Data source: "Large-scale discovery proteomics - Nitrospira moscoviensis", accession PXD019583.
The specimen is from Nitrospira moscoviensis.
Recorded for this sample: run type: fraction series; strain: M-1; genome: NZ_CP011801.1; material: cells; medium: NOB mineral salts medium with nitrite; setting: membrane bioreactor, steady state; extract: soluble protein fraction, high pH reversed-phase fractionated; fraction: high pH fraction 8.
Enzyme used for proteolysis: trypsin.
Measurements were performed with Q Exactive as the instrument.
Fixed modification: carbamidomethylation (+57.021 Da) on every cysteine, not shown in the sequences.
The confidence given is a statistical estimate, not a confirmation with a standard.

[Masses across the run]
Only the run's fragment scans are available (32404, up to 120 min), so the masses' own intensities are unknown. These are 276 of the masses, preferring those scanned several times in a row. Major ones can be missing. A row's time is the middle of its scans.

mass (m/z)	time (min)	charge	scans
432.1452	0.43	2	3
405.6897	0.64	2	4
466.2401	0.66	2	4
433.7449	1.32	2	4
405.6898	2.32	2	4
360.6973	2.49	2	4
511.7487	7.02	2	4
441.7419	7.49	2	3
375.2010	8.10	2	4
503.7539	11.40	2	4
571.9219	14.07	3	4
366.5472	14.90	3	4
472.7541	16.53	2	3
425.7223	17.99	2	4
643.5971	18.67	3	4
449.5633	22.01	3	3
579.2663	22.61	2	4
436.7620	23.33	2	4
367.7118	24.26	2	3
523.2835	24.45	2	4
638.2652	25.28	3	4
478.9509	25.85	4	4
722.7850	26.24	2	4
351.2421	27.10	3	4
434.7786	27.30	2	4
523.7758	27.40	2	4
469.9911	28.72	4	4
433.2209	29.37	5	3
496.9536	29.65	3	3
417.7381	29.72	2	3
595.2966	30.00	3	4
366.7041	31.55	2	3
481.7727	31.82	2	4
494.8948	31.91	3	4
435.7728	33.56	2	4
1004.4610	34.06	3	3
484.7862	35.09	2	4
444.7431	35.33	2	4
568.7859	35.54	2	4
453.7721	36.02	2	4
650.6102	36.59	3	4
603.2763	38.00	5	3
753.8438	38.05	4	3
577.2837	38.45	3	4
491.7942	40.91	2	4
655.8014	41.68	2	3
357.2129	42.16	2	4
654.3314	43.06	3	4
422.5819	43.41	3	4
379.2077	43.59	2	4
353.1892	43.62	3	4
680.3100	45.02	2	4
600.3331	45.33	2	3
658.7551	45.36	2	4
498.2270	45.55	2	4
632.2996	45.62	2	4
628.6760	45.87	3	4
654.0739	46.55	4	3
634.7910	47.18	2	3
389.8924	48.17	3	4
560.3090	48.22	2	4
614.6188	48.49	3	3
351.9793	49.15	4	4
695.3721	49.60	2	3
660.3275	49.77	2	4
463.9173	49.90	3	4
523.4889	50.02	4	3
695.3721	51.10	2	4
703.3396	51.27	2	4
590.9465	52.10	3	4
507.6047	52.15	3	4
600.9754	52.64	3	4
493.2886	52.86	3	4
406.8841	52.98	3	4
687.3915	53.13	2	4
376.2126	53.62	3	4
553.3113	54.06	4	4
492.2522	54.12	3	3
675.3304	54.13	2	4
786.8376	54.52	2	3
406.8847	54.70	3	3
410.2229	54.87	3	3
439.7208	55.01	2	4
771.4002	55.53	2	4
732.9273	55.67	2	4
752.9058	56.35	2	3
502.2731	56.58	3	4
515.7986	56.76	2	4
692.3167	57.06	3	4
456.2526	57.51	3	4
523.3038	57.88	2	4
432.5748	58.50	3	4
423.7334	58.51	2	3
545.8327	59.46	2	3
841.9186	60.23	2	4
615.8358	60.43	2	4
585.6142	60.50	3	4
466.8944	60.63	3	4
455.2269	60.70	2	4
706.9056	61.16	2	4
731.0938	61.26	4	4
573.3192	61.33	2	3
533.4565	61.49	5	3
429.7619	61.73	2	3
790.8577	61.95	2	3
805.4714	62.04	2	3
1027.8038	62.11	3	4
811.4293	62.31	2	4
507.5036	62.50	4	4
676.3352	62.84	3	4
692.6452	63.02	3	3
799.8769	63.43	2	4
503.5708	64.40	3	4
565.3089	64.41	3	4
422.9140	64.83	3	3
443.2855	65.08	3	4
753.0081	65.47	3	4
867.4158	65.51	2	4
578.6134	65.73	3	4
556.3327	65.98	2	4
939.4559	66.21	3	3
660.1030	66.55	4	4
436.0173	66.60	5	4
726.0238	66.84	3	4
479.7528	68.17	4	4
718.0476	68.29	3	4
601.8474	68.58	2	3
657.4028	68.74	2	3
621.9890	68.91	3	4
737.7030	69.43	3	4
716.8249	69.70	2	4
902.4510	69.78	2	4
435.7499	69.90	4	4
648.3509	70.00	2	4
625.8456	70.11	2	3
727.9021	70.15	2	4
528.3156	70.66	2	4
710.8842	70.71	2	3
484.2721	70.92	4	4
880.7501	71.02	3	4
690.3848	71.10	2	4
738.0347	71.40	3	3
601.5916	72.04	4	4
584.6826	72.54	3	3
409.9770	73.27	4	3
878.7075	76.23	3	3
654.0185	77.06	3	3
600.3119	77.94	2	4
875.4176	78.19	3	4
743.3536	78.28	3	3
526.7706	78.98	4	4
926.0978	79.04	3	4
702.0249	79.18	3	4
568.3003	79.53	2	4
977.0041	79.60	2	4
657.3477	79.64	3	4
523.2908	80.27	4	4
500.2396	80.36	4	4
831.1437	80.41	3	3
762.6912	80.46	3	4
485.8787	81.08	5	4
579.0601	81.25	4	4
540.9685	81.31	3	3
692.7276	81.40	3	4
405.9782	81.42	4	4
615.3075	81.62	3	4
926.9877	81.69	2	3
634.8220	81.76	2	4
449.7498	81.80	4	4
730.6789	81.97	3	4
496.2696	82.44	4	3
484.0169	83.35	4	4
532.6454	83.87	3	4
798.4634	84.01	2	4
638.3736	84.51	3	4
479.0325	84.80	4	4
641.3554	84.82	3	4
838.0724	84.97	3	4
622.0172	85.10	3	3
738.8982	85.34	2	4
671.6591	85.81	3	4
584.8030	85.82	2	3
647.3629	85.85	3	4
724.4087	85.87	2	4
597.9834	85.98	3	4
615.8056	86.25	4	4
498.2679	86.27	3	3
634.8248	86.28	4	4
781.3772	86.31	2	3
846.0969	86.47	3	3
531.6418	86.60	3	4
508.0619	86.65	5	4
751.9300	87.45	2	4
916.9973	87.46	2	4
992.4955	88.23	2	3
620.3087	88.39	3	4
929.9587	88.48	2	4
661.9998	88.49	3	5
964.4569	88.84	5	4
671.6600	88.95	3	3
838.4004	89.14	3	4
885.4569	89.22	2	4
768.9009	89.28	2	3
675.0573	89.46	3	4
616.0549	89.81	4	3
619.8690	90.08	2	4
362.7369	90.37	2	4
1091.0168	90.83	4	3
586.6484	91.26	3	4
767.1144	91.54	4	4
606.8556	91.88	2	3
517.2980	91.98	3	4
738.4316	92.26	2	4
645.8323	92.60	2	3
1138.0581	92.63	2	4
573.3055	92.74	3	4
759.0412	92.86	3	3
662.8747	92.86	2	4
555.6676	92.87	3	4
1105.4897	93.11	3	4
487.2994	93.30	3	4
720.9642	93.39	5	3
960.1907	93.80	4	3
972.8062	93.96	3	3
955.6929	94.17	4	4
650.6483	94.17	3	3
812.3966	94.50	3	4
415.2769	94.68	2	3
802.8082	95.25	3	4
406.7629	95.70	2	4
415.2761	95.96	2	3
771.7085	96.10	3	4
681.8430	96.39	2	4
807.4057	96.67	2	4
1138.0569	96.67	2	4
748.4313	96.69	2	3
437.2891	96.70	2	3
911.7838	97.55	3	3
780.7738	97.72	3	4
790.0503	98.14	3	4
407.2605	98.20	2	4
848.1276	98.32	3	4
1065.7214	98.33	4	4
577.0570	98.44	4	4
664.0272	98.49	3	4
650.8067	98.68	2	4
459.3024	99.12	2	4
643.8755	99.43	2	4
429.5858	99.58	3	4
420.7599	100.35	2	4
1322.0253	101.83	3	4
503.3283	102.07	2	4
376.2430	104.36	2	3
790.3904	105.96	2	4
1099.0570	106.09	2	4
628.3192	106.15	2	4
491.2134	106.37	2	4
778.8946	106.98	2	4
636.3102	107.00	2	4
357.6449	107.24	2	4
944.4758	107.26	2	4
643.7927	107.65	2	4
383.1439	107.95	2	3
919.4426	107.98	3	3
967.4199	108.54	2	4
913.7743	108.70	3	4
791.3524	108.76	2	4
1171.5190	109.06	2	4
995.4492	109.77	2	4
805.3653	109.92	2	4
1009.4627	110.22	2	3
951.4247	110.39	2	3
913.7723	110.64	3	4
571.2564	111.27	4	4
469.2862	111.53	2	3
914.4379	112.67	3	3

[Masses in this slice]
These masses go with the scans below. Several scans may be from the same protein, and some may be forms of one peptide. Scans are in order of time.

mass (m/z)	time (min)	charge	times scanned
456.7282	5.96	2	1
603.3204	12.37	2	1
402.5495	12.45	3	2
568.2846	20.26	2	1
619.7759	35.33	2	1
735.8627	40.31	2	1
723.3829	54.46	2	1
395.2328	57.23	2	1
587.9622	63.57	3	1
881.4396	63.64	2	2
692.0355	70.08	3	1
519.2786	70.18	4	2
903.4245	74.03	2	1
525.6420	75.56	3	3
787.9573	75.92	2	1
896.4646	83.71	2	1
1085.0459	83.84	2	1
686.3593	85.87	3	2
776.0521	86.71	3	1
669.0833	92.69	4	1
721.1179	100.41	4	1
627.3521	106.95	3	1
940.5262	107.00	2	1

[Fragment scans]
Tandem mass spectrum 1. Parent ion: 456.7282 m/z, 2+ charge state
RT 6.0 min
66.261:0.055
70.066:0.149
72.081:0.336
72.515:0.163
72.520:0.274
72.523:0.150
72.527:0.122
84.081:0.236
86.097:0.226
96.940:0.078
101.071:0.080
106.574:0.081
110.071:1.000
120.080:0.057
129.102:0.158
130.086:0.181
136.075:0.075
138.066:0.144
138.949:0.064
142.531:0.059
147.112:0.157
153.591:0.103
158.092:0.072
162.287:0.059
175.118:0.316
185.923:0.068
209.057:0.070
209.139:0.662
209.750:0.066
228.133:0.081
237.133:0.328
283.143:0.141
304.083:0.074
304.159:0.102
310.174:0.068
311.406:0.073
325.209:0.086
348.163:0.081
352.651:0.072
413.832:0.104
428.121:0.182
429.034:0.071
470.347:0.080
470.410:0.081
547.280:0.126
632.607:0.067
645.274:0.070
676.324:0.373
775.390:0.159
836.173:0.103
Ion assignments: 110.071 [imm. H]; 209.139 [a2]; 676.324 [y6]; 72.081 [imm. V]; 237.133 [b2]; 175.118 [y1]; 86.097 [imm. L/I]; 775.390 [y7]; 547.280 [y5]; 348.163 [b3-H2O]; 158.092 [y1-NH3]
Matches: {"HVEGLSDR": "very high"}

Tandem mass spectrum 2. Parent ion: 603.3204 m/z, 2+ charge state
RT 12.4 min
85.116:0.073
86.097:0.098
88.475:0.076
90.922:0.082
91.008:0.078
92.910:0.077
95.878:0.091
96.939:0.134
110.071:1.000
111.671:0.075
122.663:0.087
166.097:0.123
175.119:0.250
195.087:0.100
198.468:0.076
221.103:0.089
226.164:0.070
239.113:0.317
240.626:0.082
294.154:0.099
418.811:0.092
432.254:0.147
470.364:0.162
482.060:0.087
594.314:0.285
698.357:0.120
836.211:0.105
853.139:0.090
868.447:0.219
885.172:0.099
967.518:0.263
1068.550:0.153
Ion assignments: 110.071 [imm. H]; 239.113 [b2]; 594.314 [p-H2O++]; 967.518 [y9]; 175.119 [y1]; 868.447 [y8]; 432.254 [y4]; 698.357 [y6]; 86.097 [imm. L/I]; 221.103 [b2-H2O]
Matches: {"HTVGLHEASVR": "very high"}

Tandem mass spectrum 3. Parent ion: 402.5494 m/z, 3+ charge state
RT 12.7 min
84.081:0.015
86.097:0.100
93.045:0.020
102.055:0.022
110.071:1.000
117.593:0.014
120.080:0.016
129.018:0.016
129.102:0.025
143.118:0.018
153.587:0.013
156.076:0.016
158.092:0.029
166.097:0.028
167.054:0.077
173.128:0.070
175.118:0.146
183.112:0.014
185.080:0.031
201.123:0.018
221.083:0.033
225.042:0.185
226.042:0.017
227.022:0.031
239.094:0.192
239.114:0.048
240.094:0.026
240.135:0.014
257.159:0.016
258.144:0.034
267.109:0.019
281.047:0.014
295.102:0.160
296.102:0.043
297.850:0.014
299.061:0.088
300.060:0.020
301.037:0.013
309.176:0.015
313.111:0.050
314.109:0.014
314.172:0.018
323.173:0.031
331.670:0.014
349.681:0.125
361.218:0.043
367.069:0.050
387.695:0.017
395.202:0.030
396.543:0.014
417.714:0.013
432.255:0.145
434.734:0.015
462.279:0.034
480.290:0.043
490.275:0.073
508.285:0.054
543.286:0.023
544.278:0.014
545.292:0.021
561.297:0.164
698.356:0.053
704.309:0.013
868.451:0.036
The same neutral mass as scan 2, at another charge and at about the same time. Recurring here: that scan's b2, y1, y4 and y6.
Ion assignments: 110.071 [imm. H]; 561.297 [y5]; 175.118 [y1]; 432.255 [y4]; 349.681 [y6++]; 86.097 [imm. L/I]; 490.275 [b5-H2O]; 173.128 [internal-TV-CO]; 508.285 [b5]; 698.356 [y6]; 239.114 [b2]; 361.218 [y3]; 480.290 [a5]; 258.144 [internal-TVG]; 323.173 [b6++]; 395.202 [b4]; 158.092 [y1-NH3]; 543.286 [y5-H2O]; 102.055 [imm. E]; 267.109 [internal-HE]; 201.123 [internal-TV]; 314.172 [b6-H2O++]; 387.695 [b7++]; 257.159 [y2-NH3]; 434.734 [y8++]; 240.135 [internal-TVG-H2O]; 396.543 [p-H2O+++]; 183.112 [internal-TV-H2O]
Matches: {"HTVGLHEASVR": "very high"}

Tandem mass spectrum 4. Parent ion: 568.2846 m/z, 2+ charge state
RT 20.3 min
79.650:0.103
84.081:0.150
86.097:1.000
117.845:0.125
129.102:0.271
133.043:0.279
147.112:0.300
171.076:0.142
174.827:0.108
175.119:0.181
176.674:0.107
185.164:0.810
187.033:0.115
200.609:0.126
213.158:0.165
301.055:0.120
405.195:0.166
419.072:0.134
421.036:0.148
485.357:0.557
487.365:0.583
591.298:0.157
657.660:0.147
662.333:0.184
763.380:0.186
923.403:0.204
Ion assignments: 86.097 [imm. L/I]; 185.164 [a2]; 147.112 [y1]; 133.043 [imm. C(cam)]; 129.102 [y1-H2O]; 923.403 [y8]; 763.380 [y7]; 662.333 [y6]; 405.195 [y3]; 213.158 [b2]; 591.298 [y5]; 84.081 [imm. K-NH3]
Matches: {"VICTASVEEK": "very high"}

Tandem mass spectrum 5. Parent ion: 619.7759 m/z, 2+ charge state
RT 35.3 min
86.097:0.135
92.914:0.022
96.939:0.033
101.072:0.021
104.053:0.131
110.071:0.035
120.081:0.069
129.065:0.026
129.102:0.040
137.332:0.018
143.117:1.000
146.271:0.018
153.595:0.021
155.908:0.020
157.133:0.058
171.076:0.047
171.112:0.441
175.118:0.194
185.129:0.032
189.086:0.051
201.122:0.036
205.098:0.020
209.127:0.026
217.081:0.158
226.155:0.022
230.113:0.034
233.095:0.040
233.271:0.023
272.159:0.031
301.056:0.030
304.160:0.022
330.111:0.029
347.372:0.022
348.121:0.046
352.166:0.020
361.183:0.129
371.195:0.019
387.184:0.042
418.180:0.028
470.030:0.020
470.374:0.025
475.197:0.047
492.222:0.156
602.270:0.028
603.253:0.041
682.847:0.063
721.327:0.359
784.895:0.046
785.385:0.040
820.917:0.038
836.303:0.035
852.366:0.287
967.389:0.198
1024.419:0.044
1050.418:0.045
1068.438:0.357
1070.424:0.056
Ion assignments: 143.117 [a2]; 171.112 [b2]; 721.327 [y6]; 1068.438 [y9]; 852.366 [y7]; 967.389 [y8]; 175.118 [y1]; 217.081 [internal-TD]; 492.222 [y4]; 104.053 [imm. M]; 361.183 [y3]; 189.086 [internal-TD-CO]; 475.197 [y4-NH3]; 348.121 [internal-TDM]; 387.184 [b4]; 603.253 [y5-NH3]; 233.095 [internal-MT]; 201.122 [internal-VT]; 230.113 [internal-TQ]; 272.159 [b3]; 330.111 [internal-TDM-H2O]; 602.270 [y5-H2O]; 304.160 [y2]; 101.072 [imm. Q]; 205.098 [internal-MT-CO]
Matches: {"AVTDMTQMGER": "very high"}

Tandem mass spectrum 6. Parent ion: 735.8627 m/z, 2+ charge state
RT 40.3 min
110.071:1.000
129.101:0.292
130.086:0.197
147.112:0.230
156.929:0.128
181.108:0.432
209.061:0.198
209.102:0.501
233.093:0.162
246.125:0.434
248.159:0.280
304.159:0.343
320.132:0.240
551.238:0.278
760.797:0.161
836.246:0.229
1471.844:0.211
Ion assignments: 110.071 [imm. H]; 209.102 [b2]; 181.108 [a2]; 129.101 [y1-H2O]; 248.159 [y2]; 320.132 [b3-H2O]; 147.112 [y1]; 130.086 [y1-NH3]
Matches: {"HAEGAVLIEMGDTK": "low"}

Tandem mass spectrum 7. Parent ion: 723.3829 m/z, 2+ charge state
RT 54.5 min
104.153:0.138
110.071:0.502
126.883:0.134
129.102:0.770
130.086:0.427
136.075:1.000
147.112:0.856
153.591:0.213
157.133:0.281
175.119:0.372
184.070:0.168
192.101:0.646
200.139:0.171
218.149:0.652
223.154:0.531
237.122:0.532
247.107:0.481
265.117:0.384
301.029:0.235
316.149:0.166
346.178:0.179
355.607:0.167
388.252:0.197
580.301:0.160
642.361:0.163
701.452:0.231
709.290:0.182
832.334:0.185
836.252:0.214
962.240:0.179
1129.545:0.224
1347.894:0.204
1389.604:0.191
Ion assignments: 136.075 [imm. Y]; 147.112 [y1]; 129.102 [y1-H2O]; 218.149 [y2]; 237.122 [a2]; 110.071 [imm. H]; 247.107 [b2-H2O]; 130.086 [y1-NH3]; 265.117 [b2]; 701.452 [y7]; 1129.545 [b10]; 388.252 [y4]; 832.334 [b7]; 346.178 [b3-H2O]; 200.139 [y2-H2O]; 316.149 [internal-TVD]
Matches: {"YTVDEHSLLAVAK": "very high"}

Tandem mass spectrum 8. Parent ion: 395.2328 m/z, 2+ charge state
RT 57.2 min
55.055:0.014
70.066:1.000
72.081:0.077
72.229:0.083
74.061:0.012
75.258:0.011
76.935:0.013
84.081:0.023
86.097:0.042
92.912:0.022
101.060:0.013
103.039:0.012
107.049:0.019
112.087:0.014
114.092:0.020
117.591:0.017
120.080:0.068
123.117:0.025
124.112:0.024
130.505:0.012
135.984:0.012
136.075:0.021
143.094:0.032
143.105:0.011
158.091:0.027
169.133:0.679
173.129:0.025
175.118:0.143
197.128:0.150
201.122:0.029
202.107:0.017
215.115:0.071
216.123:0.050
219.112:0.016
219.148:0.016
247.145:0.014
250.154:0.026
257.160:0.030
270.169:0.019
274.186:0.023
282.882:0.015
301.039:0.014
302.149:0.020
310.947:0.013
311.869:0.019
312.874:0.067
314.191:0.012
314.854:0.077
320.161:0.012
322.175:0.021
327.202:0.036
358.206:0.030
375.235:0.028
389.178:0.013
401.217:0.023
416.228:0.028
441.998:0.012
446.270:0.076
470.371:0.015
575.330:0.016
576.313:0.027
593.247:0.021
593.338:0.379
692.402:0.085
Ion assignments: 70.066 [imm. P]; 169.133 [a2]; 593.338 [y5]; 197.128 [b2]; 175.118 [y1]; 692.402 [y6]; 72.081 [imm. V]; 446.270 [y4]; 120.080 [imm. F]; 358.206 [y3-NH3]; 257.160 [y2-NH3]; 201.122 [internal-TV]; 375.235 [y3]; 576.313 [y5-NH3]; 158.091 [y1-NH3]; 173.129 [internal-TV-CO]; 274.186 [y2]; 302.149 [internal-FAT-H2O]; 219.148 [internal-VF-CO]; 219.112 [internal-FA]; 575.330 [y5-H2O]; 112.087 [imm. R-NH3]; 247.145 [internal-VF]; 74.061 [imm. T]; 320.161 [internal-FAT]
Matches: {"PVFATVR": "very high"}

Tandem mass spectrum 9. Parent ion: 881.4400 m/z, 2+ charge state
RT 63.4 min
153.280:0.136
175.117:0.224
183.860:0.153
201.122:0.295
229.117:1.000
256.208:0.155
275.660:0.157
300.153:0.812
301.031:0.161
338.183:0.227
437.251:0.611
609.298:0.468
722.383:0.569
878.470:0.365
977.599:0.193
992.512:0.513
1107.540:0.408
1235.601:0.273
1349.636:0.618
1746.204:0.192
Ion assignments: 229.117 [b2]; 300.153 [b3]; 1349.636 [y12]; 437.251 [y3]; 722.383 [y6]; 992.512 [y9]; 609.298 [y5]; 1107.540 [y10]; 878.470 [y8]; 201.122 [a2]; 1235.601 [y11]; 338.183 [y2]; 175.117 [y1]
Matches: {"VEALNQDNGVLGDVYR": "very high"}

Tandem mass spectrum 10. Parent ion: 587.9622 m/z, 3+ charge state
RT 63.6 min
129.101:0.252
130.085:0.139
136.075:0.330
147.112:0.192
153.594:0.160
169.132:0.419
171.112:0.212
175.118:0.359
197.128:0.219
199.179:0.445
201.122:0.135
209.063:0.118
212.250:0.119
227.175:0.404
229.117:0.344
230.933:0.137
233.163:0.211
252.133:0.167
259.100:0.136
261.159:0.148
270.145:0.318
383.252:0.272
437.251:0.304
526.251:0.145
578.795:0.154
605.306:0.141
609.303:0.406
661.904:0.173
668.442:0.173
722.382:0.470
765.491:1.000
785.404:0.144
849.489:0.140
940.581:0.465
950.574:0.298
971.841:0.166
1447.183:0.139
Same neutral mass as scan 9, at another charge and at about the same time. Recurring here: that scan's b2, y1, y3, y5 and y6.
Ion assignments: 722.382 [y6]; 609.303 [y5]; 175.118 [y1]; 229.117 [b2]; 136.075 [imm. Y]; 437.251 [y3]; 201.122 [a2]
Matches: {"VEALNQDNGVLGDVYR": "high"}

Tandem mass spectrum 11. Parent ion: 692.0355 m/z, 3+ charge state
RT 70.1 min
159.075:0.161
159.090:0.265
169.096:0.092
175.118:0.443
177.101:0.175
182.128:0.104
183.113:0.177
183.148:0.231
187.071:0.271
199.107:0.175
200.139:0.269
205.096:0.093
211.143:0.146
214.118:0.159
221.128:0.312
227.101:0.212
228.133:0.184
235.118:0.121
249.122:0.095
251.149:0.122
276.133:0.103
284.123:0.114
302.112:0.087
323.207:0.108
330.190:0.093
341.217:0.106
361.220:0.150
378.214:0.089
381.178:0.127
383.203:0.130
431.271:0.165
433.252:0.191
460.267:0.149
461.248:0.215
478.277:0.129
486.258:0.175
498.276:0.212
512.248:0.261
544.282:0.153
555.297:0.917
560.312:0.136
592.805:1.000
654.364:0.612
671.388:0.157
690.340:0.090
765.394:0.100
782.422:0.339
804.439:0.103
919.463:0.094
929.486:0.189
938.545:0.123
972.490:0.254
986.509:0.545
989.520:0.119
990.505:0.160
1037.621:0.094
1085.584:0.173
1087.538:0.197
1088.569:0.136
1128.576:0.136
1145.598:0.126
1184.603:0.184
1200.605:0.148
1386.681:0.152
Ion assignments: 555.297 [y5]; 654.364 [y6]; 986.509 [y9]; 175.118 [y1]; 782.422 [y7]; 200.139 [a2]; 159.090 [imm. W]; 512.248 [internal-PLWD]; 972.490 [b8-NH3]; 183.148 [internal-PL-CO]; 461.248 [b4-NH3]; 498.276 [y4]; 929.486 [y8]; 228.133 [b2]; 177.101 [internal-GF-CO]; 486.258 [b8-H2O++]; 1085.584 [y10]; 671.388 [b6-NH3]; 1386.681 [y12]; 361.220 [y3]; 460.267 [b4-H2O]; 1200.605 [y11]; 211.143 [internal-PL]; 1128.576 [b10-NH3]; 1088.569 [b9]; 383.203 [y7-NH3++]; 478.277 [b4]; 1145.598 [b10]; 251.149 [internal-LH]; 235.118 [internal-HP]; 989.520 [b8]; 323.207 [b3-H2O]; 341.217 [b3]; 276.133 [internal-FQ]; 765.394 [y7-NH3]; 205.096 [internal-GF]; 302.112 [internal-WD]
Matches: {"QVLHPLWDVGFQVGHSVR": "very high"}

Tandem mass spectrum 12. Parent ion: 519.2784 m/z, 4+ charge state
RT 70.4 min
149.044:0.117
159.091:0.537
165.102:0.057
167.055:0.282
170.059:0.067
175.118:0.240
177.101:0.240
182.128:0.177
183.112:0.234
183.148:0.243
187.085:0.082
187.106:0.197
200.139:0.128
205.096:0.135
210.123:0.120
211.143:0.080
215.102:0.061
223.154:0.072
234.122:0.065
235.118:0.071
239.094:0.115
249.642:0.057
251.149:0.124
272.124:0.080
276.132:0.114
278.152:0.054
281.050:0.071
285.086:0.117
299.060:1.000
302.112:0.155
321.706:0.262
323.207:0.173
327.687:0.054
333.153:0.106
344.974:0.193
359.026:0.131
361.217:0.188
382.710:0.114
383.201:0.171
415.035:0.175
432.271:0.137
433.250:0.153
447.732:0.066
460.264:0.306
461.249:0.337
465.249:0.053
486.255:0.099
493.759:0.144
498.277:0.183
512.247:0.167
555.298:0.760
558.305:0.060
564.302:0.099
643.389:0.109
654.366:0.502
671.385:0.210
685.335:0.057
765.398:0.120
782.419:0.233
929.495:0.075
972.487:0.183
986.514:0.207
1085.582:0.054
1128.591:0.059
The same neutral mass as scan 11, at another charge and at about the same time. Shared peaks include scan 11's y3, y4, y5, y6, y7, y8, y9 and y10.
Ion assignments: 555.298 [y5]; 159.091 [imm. W]; 654.366 [y6]; 461.249 [b4-NH3]; 460.264 [b4-H2O]; 183.148 [internal-PL-CO]; 175.118 [y1]; 177.101 [internal-GF-CO]; 782.419 [y7]; 671.385 [b6-NH3]; 986.514 [y9]; 187.106 [internal-SV]; 361.217 [y3]; 972.487 [b8-NH3]; 498.277 [y4]; 323.207 [b3-H2O]; 383.201 [y7-NH3++]; 512.247 [internal-PLWD]; 302.112 [internal-WD]; 493.759 [y9++]; 205.096 [internal-GF]; 200.139 [a2]; 251.149 [internal-LH]; 765.398 [y7-NH3]; 210.123 [b2-H2O]; 382.710 [y7-H2O++]; 276.132 [internal-FQ]; 333.153 [internal-GFQ]; 486.255 [b8-H2O++]; 564.302 [b10-H2O++]; 211.143 [internal-PL]; 272.124 [internal-DVG]; 929.495 [y8]; 223.154 [internal-LH-CO]; 235.118 [internal-HP]; 215.102 [internal-DV]; 558.305 [b5-NH3]; 249.642 [y4++]; 685.335 [y12-NH3++]; 1085.582 [y10]; 327.687 [y6++]; 278.152 [y5++]; 465.249 [y8++]
Matches: {"QVLHPLWDVGFQVGHSVR": "very high"}

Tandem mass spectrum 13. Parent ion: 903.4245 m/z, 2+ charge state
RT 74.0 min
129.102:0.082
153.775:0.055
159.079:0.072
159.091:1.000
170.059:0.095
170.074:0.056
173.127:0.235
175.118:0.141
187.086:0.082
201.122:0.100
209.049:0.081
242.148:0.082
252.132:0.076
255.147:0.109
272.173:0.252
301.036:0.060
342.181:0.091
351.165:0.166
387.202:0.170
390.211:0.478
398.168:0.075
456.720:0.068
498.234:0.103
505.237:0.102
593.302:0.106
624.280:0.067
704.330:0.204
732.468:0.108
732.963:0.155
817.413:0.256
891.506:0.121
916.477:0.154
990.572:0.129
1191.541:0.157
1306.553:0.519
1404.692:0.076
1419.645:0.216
Ion assignments: 159.091 [imm. W]; 1306.553 [y12]; 390.211 [y4]; 817.413 [y8]; 173.127 [a2]; 1419.645 [y13]; 704.330 [y7]; 387.202 [b3]; 1191.541 [y11]; 916.477 [y9]; 175.118 [y1]; 505.237 [y5]; 201.122 [b2]; 242.148 [internal-IQ]
Matches: {"SIWIDCDVIQADGGTR": "very high"}

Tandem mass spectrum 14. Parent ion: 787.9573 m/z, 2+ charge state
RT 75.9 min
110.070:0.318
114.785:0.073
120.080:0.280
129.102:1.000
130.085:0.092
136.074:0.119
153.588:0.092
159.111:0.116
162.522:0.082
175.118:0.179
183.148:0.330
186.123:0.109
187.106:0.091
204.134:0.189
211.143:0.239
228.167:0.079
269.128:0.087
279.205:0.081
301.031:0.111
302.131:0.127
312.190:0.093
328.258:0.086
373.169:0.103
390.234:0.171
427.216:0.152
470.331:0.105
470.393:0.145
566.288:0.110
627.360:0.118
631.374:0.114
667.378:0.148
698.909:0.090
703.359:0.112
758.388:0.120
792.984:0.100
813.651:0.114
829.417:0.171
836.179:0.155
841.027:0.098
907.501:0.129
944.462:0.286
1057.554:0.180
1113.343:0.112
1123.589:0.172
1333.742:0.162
Ion assignments: 129.102 [y1-H2O]; 204.134 [y2]; 1123.589 [y11]; 390.234 [y4]; 1333.742 [y13]; 667.378 [y13++]; 136.074 [imm. Y]; 631.374 [y7]; 186.123 [y2-H2O]; 130.085 [y1-NH3]; 187.106 [y2-NH3]
Matches: {"KLPLTDYLAAVSVGK": "high"}

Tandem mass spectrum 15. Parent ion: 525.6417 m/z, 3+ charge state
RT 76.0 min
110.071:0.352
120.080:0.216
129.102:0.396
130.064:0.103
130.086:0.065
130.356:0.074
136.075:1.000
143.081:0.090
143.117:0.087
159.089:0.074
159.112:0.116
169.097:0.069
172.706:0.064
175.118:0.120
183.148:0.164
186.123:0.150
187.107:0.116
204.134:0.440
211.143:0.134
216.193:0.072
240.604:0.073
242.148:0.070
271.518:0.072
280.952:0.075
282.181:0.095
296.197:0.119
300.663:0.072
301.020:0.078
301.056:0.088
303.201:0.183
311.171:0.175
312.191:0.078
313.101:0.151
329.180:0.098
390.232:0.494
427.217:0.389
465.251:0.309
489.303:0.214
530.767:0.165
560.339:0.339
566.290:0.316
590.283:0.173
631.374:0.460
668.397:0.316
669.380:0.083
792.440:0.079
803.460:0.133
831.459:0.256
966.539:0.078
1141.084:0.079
The same neutral mass as scan 14, at another charge and at about the same time. Shared peaks include that scan's y2, y4 and y7.
Ion assignments: 136.075 [imm. Y]; 390.232 [y4]; 631.374 [y7]; 204.134 [y2]; 129.102 [y1-H2O]; 427.217 [internal-PLTD]; 560.339 [y6]; 668.397 [b6]; 831.459 [b7]; 489.303 [y5]; 303.201 [y3]; 590.283 [internal-PLTDY]; 183.148 [internal-LP-CO]; 186.123 [y2-H2O]; 211.143 [internal-LP]; 803.460 [a7]; 187.107 [y2-NH3]; 329.180 [internal-AAVS]; 143.081 [internal-AA]; 312.191 [internal-PLT]; 242.148 [internal-AAV]; 130.086 [y1-NH3]
Matches: {"KLPLTDYLAAVSVGK": "very high"}

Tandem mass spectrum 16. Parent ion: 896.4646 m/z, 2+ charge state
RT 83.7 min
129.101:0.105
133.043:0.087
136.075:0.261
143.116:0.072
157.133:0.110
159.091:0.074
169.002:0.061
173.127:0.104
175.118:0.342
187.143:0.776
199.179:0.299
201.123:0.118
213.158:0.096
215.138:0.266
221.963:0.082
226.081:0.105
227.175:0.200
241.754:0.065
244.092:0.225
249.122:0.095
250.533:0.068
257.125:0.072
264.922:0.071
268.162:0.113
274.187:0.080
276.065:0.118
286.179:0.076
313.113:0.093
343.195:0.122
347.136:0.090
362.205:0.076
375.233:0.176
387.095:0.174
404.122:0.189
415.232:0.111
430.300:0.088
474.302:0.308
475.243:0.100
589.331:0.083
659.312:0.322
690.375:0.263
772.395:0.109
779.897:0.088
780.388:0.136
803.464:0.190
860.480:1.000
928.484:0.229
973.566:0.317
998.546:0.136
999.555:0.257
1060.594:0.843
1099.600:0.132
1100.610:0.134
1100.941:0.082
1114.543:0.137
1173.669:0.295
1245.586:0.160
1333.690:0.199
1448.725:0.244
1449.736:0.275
Ion assignments: 860.480 [y8]; 1060.594 [y10]; 187.143 [a2]; 175.118 [y1]; 973.566 [y9]; 474.302 [y4]; 1173.669 [y11]; 1449.736 [y13 M+1]; 215.138 [b2]; 690.375 [y6]; 1448.725 [y13]; 244.092 [internal-QD]; 803.464 [y7]; 404.122 [internal-QDC]; 375.233 [y3]; 780.388 [y14-NH3++]; 343.195 [b3]; 276.065 [internal-DC]; 201.123 [internal-LS]; 173.127 [internal-LS-CO]; 779.897 [y14-H2O++]; 133.043 [imm. C(cam)]; 589.331 [y5]; 274.187 [y2]
Matches: {"TIQDCLSLGLTDVTVR at M+1": "very high"}

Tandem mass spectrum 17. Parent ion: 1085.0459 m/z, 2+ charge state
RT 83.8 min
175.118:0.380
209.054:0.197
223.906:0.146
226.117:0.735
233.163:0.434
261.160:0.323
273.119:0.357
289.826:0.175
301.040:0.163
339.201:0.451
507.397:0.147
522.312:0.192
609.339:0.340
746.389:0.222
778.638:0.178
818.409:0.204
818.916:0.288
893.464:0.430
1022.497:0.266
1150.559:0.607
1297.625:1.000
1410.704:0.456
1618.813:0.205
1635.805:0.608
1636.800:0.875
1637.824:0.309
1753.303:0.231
Ion assignments: 1297.625 [y10]; 1636.800 [y13 M+1]; 226.117 [internal-PQ]; 1635.805 [y13]; 1150.559 [y9]; 1410.704 [y11]; 339.201 [internal-PQL]; 233.163 [a2]; 893.464 [y7]; 175.118 [y1]; 273.119 [internal-TGN]; 609.339 [y5]; 261.160 [b2]; 818.916 [y13++ M+1]; 1022.497 [y8]; 746.389 [y6]; 1618.813 [y13-NH3]; 818.409 [y13++]; 522.312 [y4]
Matches: {"FLTGNPQLFQEFHSAYLR at M+1": "very high"}

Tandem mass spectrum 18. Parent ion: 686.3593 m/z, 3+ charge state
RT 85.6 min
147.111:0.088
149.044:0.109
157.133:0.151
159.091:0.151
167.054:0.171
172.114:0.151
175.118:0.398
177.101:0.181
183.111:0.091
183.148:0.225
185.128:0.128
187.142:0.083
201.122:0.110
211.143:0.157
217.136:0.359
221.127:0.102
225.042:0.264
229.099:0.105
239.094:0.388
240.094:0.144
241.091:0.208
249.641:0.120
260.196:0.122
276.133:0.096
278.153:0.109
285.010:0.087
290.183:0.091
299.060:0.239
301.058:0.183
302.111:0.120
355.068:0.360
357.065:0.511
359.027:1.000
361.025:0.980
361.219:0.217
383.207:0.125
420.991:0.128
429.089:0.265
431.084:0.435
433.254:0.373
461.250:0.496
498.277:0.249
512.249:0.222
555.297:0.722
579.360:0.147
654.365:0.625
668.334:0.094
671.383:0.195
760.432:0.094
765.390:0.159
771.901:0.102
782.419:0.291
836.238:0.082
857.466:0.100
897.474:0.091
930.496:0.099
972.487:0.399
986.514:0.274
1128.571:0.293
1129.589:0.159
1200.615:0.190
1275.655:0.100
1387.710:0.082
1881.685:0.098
Relative to scan 12, the neutral mass is about 17.03 Da lighter. The peaks in common include scan 12's y3, y4, y4++, y5, y5++, y6, y7 and y9.
Ion assignments: 555.297 [y5]; 654.365 [y6]; 461.250 [b4]; 972.487 [b8]; 175.118 [y1]; 433.254 [a4]; 1128.571 [b10]; 782.419 [y7]; 986.514 [y9]; 498.277 [y4]; 512.249 [internal-PLWD]; 361.219 [y3]; 671.383 [b6]; 1200.615 [y11]; 765.390 [y7-NH3]; 159.091 [imm. W]; 383.207 [y7-NH3++]; 249.641 [y4++]; 278.153 [y5++]; 1275.655 [b11]; 857.466 [b7]; 668.334 [internal-PLWDVG]; 183.111 [a2]
Matches: {"(pyro)-QVLHPLWDVGFQVGHSVR": "very high"}

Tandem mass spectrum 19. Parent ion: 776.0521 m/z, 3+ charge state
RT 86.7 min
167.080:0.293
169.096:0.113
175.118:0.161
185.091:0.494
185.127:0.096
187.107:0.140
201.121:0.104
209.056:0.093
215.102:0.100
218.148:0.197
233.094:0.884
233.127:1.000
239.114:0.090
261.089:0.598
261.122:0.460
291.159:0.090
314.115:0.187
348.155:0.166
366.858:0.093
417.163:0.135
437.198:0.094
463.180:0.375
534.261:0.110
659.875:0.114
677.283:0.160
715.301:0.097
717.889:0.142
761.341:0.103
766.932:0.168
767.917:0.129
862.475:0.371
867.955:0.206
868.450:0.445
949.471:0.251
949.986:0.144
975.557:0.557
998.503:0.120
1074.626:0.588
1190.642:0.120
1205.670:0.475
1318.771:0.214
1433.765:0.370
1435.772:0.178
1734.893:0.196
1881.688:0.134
Ion assignments: 233.127 [internal-PY-CO]; 233.094 [a2]; 261.089 [b2]; 1074.626 [y9]; 975.557 [y8]; 1205.670 [y10]; 261.122 [internal-PY]; 463.180 [internal-PYSD]; 862.475 [y7]; 1433.765 [y12]; 1318.771 [y11]; 867.955 [y15++]; 218.148 [y2]; 1734.893 [y15]; 314.115 [b3-H2O]; 766.932 [y13++]; 348.155 [internal-PYS]; 187.107 [internal-DV-CO]; 417.163 [internal-SDVD]; 659.875 [y11++]; 169.096 [internal-AP]; 201.121 [y2-NH3]; 215.102 [internal-DV]
Matches: {"EMAPYSDVDLMVLYRPEVAK": "very high"}

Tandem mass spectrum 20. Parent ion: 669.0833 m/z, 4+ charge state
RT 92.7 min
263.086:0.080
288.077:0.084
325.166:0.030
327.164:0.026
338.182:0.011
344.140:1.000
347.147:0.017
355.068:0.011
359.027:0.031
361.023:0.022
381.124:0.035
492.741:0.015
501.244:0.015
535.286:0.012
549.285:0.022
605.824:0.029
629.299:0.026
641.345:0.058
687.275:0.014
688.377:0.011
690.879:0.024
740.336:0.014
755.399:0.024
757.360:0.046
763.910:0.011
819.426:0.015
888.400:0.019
Ion assignments: 641.345 [b11++]; 757.360 [y5]; 605.824 [b10++]; 629.299 [y4]; 755.399 [b13++]; 690.879 [b12++]; 549.285 [b9++]; 888.400 [y6]; 501.244 [y3]; 492.741 [b8++]; 819.426 [b14++]; 740.336 [y5-NH3]; 338.182 [y2]
Matches: {"FGFQNRPHLLAVEQFMQQYYR at M+1": "very high"}

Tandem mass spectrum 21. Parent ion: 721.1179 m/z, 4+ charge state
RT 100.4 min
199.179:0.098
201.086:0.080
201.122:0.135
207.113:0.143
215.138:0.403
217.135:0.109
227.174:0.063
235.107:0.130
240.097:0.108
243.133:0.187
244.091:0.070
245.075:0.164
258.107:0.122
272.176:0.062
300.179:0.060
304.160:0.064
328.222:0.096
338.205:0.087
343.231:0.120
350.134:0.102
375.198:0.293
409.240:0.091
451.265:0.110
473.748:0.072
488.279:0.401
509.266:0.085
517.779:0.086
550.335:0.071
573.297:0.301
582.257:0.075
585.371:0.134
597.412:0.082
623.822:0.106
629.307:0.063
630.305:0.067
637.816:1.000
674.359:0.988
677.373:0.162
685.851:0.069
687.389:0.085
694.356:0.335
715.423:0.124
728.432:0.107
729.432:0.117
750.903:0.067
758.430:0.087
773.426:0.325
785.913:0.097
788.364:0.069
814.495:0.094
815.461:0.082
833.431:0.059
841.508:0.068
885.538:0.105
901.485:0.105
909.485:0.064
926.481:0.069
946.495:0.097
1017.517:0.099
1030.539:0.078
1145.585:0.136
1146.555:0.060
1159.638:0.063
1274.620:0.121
Ion assignments: 637.816 [b12++]; 674.359 [y5]; 215.138 [internal-EI-CO]; 488.279 [y4]; 694.356 [b13++]; 773.426 [y6]; 573.297 [b11++]; 375.198 [y3]; 243.133 [internal-EI]; 245.075 [internal-DE]; 207.113 [internal-SF-CO]; 1145.585 [b11]; 201.122 [b2]; 235.107 [internal-SF]; 258.107 [internal-QE]; 1274.620 [b12]; 451.265 [b4]; 217.135 [b4-H2O++]; 240.097 [internal-QE-H2O]; 901.485 [y7]; 350.134 [internal-SFD]; 1017.517 [b10]; 199.179 [internal-LL-CO]; 785.913 [b15-NH3++]; 946.495 [b9]; 758.430 [b7]; 509.266 [b10++]; 687.389 [b6]; 815.461 [b8]; 201.086 [internal-AE]; 1030.539 [y8]; 473.748 [b9++]; 550.335 [b5]; 685.851 [b13-NH3++]; 750.903 [b14++]; 304.160 [y2]; 629.307 [b12-NH3++]; 227.174 [internal-LL]
Matches: {"SLLHVHAGMAQEILSFDEQVWLAER at M+2": "very high"}

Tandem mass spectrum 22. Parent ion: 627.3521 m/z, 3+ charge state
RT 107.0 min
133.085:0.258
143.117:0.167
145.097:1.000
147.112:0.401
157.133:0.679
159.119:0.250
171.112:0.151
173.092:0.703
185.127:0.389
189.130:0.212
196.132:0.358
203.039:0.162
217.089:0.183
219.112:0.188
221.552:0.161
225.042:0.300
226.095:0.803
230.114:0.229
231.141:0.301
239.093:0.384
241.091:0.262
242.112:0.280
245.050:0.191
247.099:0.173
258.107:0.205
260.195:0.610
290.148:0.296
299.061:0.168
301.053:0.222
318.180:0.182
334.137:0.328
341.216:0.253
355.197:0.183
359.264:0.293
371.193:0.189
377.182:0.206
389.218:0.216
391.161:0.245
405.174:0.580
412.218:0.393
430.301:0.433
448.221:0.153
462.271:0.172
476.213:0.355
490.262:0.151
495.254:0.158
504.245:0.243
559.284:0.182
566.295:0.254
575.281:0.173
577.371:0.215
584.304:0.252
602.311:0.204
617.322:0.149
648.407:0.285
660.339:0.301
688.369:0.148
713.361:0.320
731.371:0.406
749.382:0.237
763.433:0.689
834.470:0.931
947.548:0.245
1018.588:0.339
Ion assignments: 145.097 [a2]; 834.470 [y8]; 173.092 [b2]; 763.433 [y7]; 260.195 [y2]; 405.174 [internal-ADAF]; 430.301 [y4]; 731.371 [b8-H2O]; 147.112 [y1]; 1018.588 [y10]; 334.137 [internal-DAF]; 290.148 [internal-AFA]; 359.264 [y3]; 648.407 [y6]; 242.112 [b3-H2O]; 584.304 [b7-H2O]; 947.548 [y9]; 749.382 [b8]; 230.114 [internal-TGA]; 389.218 [internal-GAFI]; 577.371 [y5]; 377.182 [internal-TGAF]; 258.107 [internal-ADA]; 602.311 [b7]; 371.193 [internal-ALAD]; 355.197 [b4-H2O]; 318.180 [internal-FAV]
Matches: {"TASITGAFIALADAFAVLK": "very high"}

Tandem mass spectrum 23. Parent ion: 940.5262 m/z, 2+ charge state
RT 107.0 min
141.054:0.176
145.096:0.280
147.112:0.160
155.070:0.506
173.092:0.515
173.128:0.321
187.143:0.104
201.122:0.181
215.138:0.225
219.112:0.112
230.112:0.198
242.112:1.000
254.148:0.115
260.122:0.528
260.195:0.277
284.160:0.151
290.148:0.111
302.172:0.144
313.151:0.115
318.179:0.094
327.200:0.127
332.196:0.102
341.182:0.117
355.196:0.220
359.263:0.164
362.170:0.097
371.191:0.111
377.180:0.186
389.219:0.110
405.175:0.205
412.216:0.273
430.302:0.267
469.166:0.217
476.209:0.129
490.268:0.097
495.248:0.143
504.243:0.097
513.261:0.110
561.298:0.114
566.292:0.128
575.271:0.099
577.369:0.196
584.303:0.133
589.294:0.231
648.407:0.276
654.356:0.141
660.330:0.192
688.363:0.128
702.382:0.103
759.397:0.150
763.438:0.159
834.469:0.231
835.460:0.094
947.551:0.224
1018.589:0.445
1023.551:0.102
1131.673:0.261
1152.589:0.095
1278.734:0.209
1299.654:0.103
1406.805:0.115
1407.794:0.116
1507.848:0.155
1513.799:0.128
The same neutral mass as scan 22, in a different charge state and at about the same time. The peaks in common include that scan's y3, y4, y5, y6, y7, y8, y9 and y10.
Ion assignments: 242.112 [b3-H2O]; 260.122 [b3]; 173.092 [b2]; 1018.589 [y10]; 173.128 [internal-SI-CO]; 145.096 [a2]; 260.195 [y2]; 648.407 [y6]; 430.302 [y4]; 1131.673 [y11]; 834.469 [y8]; 215.138 [internal-IT]; 947.551 [y9]; 355.196 [b4-H2O]; 1278.734 [y12]; 405.175 [internal-ADAF]; 230.112 [internal-TGA]; 577.369 [y5]; 377.180 [internal-TGAF]; 201.122 [internal-SI]; 359.263 [y3]; 147.112 [y1]; 763.438 [y7]; 1507.848 [y15]; 284.160 [internal-SIT-H2O]; 302.172 [internal-SIT]; 584.303 [b7-H2O]; 1406.805 [y14]; 219.112 [internal-AF]; 290.148 [internal-AFA]; 371.191 [internal-ALAD]; 513.261 [b6-H2O]; 389.219 [internal-GAFI]; 187.143 [internal-IT-CO]; 332.196 [internal-AFI]; 318.179 [internal-FAV]
Matches: {"TASITGAFIALADAFAVLK": "very high"}

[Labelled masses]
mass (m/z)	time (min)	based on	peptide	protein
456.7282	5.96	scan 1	HVEGLSDR	glnD
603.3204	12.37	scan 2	HTVGLHEASVR	glnD
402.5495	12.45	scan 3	HTVGLHEASVR	glnD
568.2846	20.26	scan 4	VICTASVEEK	rph
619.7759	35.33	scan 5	AVTDMTQMGER	rph
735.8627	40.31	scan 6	HAEGAVLIEMGDTK (uncertain)	rph, if the peptide is right
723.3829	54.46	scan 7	YTVDEHSLLAVAK	glnD
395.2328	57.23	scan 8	PVFATVR	glnD
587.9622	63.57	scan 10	VEALNQDNGVLGDVYR	glnD
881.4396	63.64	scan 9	VEALNQDNGVLGDVYR	glnD
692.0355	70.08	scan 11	QVLHPLWDVGFQVGHSVR	glnD
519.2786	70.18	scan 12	QVLHPLWDVGFQVGHSVR	glnD
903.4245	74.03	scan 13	SIWIDCDVIQADGGTR	rph
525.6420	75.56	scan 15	KLPLTDYLAAVSVGK	rph
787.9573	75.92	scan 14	KLPLTDYLAAVSVGK	rph
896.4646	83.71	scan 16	TIQDCLSLGLTDVTVR at M+1	glnD
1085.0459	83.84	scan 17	FLTGNPQLFQEFHSAYLR at M+1	glnD
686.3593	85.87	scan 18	(pyro)-QVLHPLWDVGFQVGHSVR	glnD
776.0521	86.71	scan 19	EMAPYSDVDLMVLYRPEVAK	glnD
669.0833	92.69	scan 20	FGFQNRPHLLAVEQFMQQYYR at M+1	glnD
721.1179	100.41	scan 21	SLLHVHAGMAQEILSFDEQVWLAER at M+2	glnD
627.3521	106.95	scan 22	TASITGAFIALADAFAVLK	rph
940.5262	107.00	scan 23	TASITGAFIALADAFAVLK	rph

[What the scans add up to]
- Scans 1, 2, 3, 7, 8, 9, 10, 11, 12, 16, 17, 18, 19, 20 and 21: 11 peptides of Bifunctional uridylyltransferase/uridylyl-removing enzyme (glnD, A0A0K2GAR8). These scans cover residues 88-107, 115-148, 156-173, 264-320, 396-403, 441-447 and 458-486 of its 891 residues.
- Scans 4, 5, 13, 14, 15, 22 and 23: 5 peptides of Ribonuclease PH (rph, A0A0K2GCU8). These scans cover residues 44-53, 107-152 and 159-173 of its 247 residues. Scan 6 may belong here too.